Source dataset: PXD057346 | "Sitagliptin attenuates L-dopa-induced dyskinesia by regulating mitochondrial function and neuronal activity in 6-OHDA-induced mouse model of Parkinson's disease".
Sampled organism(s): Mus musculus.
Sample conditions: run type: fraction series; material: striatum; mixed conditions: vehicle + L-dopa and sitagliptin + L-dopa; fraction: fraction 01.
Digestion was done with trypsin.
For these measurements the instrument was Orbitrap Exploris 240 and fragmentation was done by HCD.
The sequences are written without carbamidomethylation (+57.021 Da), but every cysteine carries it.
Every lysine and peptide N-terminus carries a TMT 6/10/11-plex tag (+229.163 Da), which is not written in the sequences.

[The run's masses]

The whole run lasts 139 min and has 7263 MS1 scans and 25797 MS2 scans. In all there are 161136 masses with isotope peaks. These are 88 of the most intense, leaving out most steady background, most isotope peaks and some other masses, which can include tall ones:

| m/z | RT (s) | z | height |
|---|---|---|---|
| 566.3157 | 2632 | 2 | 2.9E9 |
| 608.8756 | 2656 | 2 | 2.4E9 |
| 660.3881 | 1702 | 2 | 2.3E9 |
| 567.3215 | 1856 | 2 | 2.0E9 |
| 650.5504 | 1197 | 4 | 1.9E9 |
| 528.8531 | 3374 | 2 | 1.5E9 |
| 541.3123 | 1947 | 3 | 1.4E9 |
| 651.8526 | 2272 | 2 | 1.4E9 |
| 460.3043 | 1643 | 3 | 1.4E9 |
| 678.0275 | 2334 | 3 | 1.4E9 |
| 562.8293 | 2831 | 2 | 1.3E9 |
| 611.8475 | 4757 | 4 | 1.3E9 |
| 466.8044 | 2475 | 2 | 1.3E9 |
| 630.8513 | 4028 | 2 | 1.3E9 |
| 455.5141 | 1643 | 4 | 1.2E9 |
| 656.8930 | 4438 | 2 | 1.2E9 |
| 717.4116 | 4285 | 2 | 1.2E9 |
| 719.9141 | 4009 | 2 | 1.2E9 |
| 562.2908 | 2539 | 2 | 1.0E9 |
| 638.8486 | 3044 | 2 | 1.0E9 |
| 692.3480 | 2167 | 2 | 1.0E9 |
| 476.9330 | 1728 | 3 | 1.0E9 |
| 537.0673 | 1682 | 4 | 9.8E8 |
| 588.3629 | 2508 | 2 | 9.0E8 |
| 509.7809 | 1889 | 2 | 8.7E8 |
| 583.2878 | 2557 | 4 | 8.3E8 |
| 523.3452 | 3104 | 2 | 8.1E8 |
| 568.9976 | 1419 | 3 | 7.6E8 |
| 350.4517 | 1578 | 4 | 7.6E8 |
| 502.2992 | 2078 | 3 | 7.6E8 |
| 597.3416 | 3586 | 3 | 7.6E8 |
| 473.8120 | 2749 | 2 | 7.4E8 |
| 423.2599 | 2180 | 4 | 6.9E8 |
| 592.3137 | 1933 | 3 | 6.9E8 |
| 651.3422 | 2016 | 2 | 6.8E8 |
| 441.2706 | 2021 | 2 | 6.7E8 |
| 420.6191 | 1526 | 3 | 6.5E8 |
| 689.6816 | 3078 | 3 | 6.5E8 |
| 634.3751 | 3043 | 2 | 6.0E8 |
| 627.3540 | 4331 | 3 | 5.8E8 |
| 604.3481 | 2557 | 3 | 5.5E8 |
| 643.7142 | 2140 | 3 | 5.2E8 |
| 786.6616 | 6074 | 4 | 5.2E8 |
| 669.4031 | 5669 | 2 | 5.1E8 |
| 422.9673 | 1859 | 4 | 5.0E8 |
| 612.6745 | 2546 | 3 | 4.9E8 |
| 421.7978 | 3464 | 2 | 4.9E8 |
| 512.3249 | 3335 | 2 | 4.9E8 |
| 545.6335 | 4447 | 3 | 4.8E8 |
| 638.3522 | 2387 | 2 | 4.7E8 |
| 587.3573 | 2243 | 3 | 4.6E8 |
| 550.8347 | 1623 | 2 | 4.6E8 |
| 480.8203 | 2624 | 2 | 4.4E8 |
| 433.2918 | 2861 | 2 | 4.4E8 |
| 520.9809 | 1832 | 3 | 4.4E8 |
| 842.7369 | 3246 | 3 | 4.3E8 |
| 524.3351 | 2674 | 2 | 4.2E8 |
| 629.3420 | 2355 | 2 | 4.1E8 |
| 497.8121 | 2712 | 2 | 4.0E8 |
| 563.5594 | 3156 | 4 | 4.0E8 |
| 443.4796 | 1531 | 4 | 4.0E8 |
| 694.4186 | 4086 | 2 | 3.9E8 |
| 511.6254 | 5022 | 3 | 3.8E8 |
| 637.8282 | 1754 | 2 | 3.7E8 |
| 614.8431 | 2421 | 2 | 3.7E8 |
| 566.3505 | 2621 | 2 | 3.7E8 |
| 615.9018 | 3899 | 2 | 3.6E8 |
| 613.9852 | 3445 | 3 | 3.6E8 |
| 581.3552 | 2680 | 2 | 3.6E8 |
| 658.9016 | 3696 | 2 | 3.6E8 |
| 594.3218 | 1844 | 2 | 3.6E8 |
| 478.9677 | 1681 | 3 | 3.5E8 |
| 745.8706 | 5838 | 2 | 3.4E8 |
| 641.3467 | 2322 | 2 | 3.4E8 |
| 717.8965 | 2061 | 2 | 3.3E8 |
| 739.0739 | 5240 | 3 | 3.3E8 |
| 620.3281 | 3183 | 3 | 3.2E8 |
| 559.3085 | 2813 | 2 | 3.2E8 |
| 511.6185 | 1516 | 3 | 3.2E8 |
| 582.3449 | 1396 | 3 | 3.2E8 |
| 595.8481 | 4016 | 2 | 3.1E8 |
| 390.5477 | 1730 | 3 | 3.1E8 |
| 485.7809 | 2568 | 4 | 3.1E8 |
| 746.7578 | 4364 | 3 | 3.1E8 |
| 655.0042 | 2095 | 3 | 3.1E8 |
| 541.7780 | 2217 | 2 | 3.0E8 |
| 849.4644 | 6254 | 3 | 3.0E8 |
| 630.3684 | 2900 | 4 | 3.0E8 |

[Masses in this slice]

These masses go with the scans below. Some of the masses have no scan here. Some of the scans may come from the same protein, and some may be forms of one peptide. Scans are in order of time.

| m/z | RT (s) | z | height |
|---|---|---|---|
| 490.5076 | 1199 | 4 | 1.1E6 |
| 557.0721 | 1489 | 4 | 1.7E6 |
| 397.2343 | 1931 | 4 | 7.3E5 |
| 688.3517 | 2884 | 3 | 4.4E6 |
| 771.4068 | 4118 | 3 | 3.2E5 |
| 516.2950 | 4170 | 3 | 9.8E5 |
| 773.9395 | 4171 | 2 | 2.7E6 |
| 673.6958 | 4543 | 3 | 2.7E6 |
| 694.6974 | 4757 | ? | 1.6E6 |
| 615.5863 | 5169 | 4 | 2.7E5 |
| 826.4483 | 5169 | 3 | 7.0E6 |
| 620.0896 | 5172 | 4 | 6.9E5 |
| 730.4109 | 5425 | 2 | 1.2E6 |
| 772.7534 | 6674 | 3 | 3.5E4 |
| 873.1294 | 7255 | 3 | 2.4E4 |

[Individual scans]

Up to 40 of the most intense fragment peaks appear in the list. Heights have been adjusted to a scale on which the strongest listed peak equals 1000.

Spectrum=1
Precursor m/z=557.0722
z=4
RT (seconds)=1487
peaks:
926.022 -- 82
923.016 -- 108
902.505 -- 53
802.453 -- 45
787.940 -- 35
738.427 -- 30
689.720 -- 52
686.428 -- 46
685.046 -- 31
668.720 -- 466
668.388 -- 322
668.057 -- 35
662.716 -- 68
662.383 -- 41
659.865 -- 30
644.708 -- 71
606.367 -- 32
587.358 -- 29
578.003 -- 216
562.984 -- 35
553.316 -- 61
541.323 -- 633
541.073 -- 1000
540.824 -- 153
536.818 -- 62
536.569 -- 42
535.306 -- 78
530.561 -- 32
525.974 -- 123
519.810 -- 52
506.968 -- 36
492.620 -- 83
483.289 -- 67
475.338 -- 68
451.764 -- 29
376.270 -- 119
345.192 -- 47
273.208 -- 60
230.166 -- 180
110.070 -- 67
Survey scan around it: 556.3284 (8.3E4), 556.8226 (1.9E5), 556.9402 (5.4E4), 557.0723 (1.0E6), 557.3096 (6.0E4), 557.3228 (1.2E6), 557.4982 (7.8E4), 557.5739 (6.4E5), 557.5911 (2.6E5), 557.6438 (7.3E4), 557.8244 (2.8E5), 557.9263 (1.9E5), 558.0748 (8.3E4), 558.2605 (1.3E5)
Ranked matches:
#1 DKAEKSEQM[Oxidation]VK, probability 90%
From: Vacuolar protein sorting-associated protein 53 homolog (Vps53, Q8CCB4)
Peak assignments: 230.17 [intact tag], 345.19 [b1], 376.27 [y1], 451.76 [b4^2], 475.34 [y2], 492.62 [b7^3], 535.31 [b8^3], 541.07 [p-CH4SO^4], 541.32 [p-CH4SO^4+i], 662.38 [y7^2], 686.43 [y4-CH4SO], 738.43 [b7^2], 802.45 [b8^2], 902.51 [y6-CH4SO]

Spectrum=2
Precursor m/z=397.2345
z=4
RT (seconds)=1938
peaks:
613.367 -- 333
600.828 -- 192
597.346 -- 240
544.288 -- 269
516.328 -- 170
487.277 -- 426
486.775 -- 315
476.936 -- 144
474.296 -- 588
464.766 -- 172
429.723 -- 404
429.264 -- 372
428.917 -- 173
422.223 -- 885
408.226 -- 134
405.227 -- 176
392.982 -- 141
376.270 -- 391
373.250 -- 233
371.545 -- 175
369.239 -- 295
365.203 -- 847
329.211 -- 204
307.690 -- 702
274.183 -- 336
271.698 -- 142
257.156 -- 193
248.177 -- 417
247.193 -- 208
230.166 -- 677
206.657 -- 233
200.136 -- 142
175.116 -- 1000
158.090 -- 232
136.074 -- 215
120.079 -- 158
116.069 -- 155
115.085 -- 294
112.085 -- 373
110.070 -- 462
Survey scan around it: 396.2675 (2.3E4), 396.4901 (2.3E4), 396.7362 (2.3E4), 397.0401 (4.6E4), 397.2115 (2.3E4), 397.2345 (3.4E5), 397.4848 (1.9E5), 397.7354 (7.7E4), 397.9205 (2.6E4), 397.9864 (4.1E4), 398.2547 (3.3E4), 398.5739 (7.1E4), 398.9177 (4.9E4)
Ranked matches:
#1 RLDDNIRTVVR, probability 99%
From: Vacuolar protein sorting-associated protein 53 homolog (Vps53, Q8CCB4)
Peak assignments: 112.09 [immonium R-NH3], 158.09 [y1-NH3], 175.12 [y1], 230.17 [intact tag], 257.16 [y2-NH3], 274.18 [y2], 307.69 [b3^2], 365.20 [b4^2], 371.55 [b7^3], 373.25 [y3], 405.23 [b8^3], 422.22 [b5^2], 429.26 [y7^2], 474.30 [y4], 486.78 [y8^2], 544.29 [y9^2], 597.35 [b3-NH3], 600.83 [y10^2], 613.37 [y5-NH3]

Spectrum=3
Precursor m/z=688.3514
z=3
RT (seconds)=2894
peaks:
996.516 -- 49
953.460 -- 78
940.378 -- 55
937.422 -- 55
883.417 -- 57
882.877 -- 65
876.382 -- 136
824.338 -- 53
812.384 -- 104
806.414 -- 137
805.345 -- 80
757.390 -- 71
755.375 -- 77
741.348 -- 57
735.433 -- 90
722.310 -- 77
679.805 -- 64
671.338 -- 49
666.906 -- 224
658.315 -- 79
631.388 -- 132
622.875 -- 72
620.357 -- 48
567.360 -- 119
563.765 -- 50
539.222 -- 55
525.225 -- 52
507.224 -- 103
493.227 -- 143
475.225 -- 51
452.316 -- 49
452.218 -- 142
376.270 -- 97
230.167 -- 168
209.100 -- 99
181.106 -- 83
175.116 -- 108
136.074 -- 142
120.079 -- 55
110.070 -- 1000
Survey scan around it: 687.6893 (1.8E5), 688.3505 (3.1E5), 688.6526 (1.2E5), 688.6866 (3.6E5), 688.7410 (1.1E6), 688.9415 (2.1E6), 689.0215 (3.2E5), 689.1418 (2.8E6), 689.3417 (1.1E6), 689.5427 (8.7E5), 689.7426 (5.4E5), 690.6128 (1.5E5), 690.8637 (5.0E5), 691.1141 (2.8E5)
Ranked matches:
#1 EQERLQLLQEDYNR, probability 90%
From: Rho guanine nucleotide exchange factor 12 (Arhgef12, Q8R4H2)
Peak assignments: 136.07 [immonium Y], 175.12 [y1], 230.17 [intact tag], 452.22 [y3], 620.36 [b8^2], 755.38 [b4-NH3], 806.41 [b11^2], 824.34 [y6], 937.42 [y7], 996.52 [b6-NH3]

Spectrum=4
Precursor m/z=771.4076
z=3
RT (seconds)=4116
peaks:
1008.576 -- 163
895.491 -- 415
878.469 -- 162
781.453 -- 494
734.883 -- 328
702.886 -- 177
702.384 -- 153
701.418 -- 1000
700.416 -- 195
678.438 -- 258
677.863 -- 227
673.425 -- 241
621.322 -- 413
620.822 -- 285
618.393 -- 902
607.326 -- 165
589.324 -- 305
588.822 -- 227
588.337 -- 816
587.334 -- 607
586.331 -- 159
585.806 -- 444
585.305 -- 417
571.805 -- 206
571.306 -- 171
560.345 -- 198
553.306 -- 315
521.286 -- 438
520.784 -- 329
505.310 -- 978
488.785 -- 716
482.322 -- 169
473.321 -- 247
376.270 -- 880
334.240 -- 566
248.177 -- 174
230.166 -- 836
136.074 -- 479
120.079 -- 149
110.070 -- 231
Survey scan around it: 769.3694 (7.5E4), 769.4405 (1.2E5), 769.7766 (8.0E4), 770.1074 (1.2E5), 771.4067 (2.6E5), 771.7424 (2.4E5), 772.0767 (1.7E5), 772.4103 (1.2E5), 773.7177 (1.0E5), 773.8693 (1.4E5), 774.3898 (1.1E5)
Ranked matches:
#1 RLPVM[Oxidation]M[Oxidation]DEALNYLEK, probability 90%
From: Dolichyl-phosphate beta-glucosyltransferase (Alg5, Q9DB25)
Peak assignments: 136.07 [immonium Y], 230.17 [intact tag], 376.27 [y1], 482.32 [b2-NH3], 505.31 [y2], 618.39 [y3], 678.44 [b4-NH3], 781.45 [y4], 878.47 [y5-NH3], 895.49 [y5], 1008.58 [y6]

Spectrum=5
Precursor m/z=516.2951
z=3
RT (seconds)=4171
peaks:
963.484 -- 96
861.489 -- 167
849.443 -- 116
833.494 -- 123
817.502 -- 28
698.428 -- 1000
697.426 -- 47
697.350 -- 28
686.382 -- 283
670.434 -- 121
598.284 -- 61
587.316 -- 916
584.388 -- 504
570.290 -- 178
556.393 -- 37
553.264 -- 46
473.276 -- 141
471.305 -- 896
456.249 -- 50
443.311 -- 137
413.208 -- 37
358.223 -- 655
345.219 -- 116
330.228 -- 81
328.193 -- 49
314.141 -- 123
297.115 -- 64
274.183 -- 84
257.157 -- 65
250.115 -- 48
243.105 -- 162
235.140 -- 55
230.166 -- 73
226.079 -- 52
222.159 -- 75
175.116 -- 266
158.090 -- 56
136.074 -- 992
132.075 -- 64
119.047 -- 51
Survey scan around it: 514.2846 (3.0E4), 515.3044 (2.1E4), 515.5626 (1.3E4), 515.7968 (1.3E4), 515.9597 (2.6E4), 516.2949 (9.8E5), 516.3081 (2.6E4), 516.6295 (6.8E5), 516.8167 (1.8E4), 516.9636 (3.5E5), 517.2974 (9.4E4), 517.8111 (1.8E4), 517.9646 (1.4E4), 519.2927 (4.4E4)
Ranked matches:
#1 QILNYVNQAVR, probability 99%
From: Rho guanine nucleotide exchange factor 12 (Arhgef12, Q8R4H2)
Peak assignments: 136.07 [immonium Y], 158.09 [y1-NH3], 175.12 [y1], 230.17 [intact tag], 243.11 [internal NQ], 257.16 [y2-NH3], 274.18 [y2], 314.14 [internal NQA], 328.19 [y3-NH3], 330.23 [a1], 345.22 [y3], 358.22 [b1], 413.21 [internal VNQA], 443.31 [a2], 456.25 [y4-NH3], 471.31 [b2], 473.28 [y4], 556.39 [a3], 570.29 [y5-NH3], 584.39 [b3], 587.32 [y5], 670.43 [a4], 686.38 [y6], 698.43 [b4], 833.49 [a5], 849.44 [y7], 861.49 [b5], 963.48 [y8]

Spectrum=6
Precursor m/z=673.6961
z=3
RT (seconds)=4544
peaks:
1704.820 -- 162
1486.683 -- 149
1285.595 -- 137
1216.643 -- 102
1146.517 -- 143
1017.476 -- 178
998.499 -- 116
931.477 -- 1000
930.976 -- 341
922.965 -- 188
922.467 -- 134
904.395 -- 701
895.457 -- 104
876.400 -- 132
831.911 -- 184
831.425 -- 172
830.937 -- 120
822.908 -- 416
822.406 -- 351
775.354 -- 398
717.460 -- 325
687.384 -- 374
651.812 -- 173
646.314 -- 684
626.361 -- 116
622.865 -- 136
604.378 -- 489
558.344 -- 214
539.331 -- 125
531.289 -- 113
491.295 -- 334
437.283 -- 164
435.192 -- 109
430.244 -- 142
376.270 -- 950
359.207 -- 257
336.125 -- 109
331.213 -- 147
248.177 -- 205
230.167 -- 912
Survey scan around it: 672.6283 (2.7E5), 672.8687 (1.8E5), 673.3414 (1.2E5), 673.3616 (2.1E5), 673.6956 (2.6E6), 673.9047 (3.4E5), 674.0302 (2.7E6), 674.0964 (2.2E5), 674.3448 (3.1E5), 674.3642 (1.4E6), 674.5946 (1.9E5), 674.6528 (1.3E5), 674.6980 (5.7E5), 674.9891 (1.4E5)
Ranked matches:
#1 EATDEELERILDK, probability 99%
From: Cullin-4A (Cul4a, Q3TCH7)
Peak assignments: 230.17 [intact tag], 331.21 [a1], 359.21 [b1], 376.27 [y1], 430.24 [b2], 437.28 [y5^2], 491.30 [y2], 531.29 [b3], 558.34 [y7^2], 604.38 [y3], 622.87 [y8^2], 646.31 [b4], 651.81 [b9^2], 687.38 [y9^2], 717.46 [y4], 775.35 [b5], 822.41 [b12^2], 822.91 [b12^2+i], 830.94 [y12^2], 876.40 [a6], 904.40 [b6], 1017.48 [b7], 1146.52 [b8], 1285.60 [b9-NH3]

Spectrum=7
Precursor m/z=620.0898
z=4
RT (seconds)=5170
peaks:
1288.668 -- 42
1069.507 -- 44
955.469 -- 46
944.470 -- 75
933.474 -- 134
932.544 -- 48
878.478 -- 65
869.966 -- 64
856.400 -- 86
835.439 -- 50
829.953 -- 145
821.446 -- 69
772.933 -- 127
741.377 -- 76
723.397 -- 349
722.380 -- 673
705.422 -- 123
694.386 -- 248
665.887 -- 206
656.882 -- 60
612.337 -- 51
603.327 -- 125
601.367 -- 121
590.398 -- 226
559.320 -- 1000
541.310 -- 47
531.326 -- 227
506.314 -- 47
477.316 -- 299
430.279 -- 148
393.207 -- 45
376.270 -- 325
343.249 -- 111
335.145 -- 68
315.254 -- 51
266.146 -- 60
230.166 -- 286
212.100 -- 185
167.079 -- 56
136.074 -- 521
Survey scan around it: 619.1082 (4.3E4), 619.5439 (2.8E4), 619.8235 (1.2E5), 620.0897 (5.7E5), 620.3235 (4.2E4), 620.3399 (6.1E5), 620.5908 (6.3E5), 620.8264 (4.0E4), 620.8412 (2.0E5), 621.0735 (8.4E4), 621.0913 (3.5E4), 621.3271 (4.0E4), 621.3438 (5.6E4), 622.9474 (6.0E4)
Ranked matches:
#1 LSEYPNVDELRNLDLTK, probability 99%
From: Rho guanine nucleotide exchange factor 12 (Arhgef12, Q8R4H2)
Peak assignments: 136.07 [immonium Y], 212.10 [internal PN], 230.17 [intact tag], 315.25 [a1], 343.25 [b1], 376.27 [y1], 430.28 [b2], 477.32 [y2], 531.33 [a3], 541.31 [b3-H2O], 559.32 [b3], 590.40 [y3], 601.37 [y8^2], 656.88 [y9-H2O^2], 665.89 [y9^2], 694.39 [a4], 705.42 [y4], 722.38 [b4], 723.40 [y10^2], 772.93 [y11^2], 821.45 [y12-NH3^2], 829.95 [y12^2], 869.97 [y13-NH3^2], 878.48 [y13^2], 932.54 [y6], 933.47 [b6], 944.47 [b14^2]

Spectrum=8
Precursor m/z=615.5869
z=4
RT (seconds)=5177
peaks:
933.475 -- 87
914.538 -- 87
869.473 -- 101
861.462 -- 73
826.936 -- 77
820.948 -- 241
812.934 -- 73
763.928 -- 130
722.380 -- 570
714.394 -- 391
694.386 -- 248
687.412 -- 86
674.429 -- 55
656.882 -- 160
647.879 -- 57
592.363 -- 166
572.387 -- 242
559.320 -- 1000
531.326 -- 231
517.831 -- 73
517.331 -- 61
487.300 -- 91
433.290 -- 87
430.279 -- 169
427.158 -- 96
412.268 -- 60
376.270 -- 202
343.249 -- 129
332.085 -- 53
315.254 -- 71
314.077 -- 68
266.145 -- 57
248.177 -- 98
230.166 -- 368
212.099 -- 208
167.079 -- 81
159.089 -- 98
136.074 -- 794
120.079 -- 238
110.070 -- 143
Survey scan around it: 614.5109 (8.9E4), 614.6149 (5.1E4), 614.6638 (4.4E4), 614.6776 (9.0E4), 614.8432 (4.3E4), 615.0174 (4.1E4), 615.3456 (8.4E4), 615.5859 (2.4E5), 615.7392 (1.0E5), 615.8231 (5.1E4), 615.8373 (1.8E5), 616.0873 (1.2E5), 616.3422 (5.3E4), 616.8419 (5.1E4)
Relative to scan 7, this peptide measures about 18.01 Da lighter. Recurring here: scan 7's b1, b2, b3, b4, b6 and y1. Shifted by that mass, divided by the ion's charge: that scan's y3 to 572.39, y4 to 687.41, y6 to 914.54, y8^2 to 592.36, y9^2 to 656.88.
Ranked matches:
#1 LSEYPNVDELRNLDLT[Dehydrated]K, probability 85%
From: Rho guanine nucleotide exchange factor 12 (Arhgef12, Q8R4H2)
Peak assignments: 136.07 [immonium Y], 212.10 [internal PN], 230.17 [intact tag], 315.25 [a1], 343.25 [b1], 376.27 [y1], 412.27 [b2-H2O], 430.28 [b2], 531.33 [a3], 559.32 [b3], 572.39 [y3], 592.36 [y8^2], 647.88 [y9-H2O^2], 656.88 [y9^2], 687.41 [y4], 694.39 [a4], 714.39 [y10^2], 722.38 [b4], 763.93 [y11^2], 820.95 [y12^2], 869.47 [y13^2], 914.54 [y6], 933.48 [b6]

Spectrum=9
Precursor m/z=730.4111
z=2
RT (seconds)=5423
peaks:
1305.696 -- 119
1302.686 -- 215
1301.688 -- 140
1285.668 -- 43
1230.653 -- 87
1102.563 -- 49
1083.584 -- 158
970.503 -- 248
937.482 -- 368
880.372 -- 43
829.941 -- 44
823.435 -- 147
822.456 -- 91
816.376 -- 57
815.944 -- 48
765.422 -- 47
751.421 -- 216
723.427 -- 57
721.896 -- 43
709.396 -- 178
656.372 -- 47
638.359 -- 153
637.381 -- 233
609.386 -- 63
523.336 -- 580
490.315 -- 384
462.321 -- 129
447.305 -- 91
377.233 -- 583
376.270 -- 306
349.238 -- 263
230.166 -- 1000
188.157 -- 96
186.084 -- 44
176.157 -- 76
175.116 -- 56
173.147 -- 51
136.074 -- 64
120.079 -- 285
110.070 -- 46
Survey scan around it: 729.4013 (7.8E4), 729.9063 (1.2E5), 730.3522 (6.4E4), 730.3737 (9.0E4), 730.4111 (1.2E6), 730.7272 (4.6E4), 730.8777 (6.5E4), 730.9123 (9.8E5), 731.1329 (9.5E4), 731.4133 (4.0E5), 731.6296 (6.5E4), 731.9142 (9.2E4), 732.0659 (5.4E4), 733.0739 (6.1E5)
Ranked matches:
#1 FIFNADFK, probability 99%
From: Cullin-4A (Cul4a, Q3TCH7)
Peak assignments: 120.08 [immonium F], 186.08 [internal NA], 230.17 [intact tag], 349.24 [a1], 376.27 [y1], 377.23 [b1], 462.32 [a2], 490.32 [b2], 523.34 [y2], 609.39 [a3], 637.38 [b3], 638.36 [y3], 709.40 [y4], 721.90 [p-NH3^2], 723.43 [a4], 751.42 [b4], 822.46 [b5], 823.44 [y5], 937.48 [b6], 970.50 [y6], 1083.58 [y7]

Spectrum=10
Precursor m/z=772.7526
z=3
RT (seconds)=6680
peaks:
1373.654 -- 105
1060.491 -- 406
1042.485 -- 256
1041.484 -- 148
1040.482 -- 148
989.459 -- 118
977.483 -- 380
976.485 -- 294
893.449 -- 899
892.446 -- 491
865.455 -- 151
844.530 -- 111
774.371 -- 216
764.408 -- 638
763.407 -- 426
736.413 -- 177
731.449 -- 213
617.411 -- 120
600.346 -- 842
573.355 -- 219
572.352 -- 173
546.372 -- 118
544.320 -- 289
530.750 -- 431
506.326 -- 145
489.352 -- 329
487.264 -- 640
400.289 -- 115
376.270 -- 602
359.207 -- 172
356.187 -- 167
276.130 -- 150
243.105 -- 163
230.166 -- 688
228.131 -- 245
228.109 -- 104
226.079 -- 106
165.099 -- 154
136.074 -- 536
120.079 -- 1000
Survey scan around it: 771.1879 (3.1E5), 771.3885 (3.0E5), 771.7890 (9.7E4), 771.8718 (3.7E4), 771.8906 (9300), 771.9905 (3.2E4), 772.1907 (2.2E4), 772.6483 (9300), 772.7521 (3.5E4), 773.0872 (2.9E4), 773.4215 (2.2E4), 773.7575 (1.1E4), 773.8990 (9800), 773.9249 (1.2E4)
Ranked matches: unidentified

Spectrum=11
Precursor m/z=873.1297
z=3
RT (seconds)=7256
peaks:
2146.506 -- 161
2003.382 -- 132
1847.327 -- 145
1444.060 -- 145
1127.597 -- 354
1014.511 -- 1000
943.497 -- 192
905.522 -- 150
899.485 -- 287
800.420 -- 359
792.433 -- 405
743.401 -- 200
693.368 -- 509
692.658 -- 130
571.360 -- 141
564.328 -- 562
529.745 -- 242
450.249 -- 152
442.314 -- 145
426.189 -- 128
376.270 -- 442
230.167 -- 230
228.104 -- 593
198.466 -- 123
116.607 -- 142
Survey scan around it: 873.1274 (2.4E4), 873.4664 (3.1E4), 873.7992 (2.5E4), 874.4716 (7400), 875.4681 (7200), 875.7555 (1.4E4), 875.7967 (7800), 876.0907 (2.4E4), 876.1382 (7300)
Ranked matches:
#1 VIQ[Deamidated]GDGVDINTLQEIVEGMK, probability 98%
From: Nicotinamide phosphoribosyltransferase (Nampt, Q99KQ4)
Peak assignments: 230.17 [intact tag], 376.27 [y1], 442.31 [b2], 564.33 [y3], 571.36 [b3], 693.37 [y4], 743.40 [b5], 792.43 [y5], 800.42 [b6], 899.49 [b7], 905.52 [y6], 1014.51 [b8], 1127.60 [b9]

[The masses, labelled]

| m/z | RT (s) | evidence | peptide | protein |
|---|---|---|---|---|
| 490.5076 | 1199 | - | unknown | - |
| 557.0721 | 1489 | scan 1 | DKAEKSEQM[Oxidation]VK | Vps53 |
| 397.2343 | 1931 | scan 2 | RLDDNIRTVVR | Vps53 |
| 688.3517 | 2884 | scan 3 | EQERLQLLQEDYNR | Arhgef12 |
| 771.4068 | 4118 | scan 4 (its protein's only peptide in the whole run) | RLPVM[Oxidation]M[Oxidation]DEALNYLEK | Alg5 (rests on one peptide) |
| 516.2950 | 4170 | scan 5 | QILNYVNQAVR | Arhgef12 |
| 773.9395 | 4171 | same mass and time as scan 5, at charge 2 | QILNYVNQAVR | Arhgef12 |
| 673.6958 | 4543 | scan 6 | EATDEELERILDK | Cul4a |
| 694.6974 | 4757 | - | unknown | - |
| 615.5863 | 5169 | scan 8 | LSEYPNVDELRNLDLT[Dehydrated]K | Arhgef12 |
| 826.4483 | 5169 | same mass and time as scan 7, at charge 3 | LSEYPNVDELRNLDLTK | Arhgef12 |
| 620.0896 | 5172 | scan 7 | LSEYPNVDELRNLDLTK | Arhgef12 |
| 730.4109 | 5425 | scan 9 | FIFNADFK | Cul4a |
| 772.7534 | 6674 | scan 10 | unknown | - |
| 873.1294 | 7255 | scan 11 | VIQ[Deamidated]GDGVDINTLQEIVEGMK | Nampt |

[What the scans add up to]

- Scans 1 and 2: 2 peptides of Vacuolar protein sorting-associated protein 53 homolog (Vps53, Q8CCB4). These scans cover residues 74-84 and 116-126 of its 832 residues.
- Scans 3, 5, 7 and 8: 3 peptides of Rho guanine nucleotide exchange factor 12 (Arhgef12, Q8R4H2). These scans cover residues 216-229, 969-979 and 1001-1017 of its 1543 residues.
- Scans 6 and 9: 2 peptides of Cullin-4A (Cul4a, Q3TCH7). These scans cover residues 423-435 and 654-661 of its 759 residues.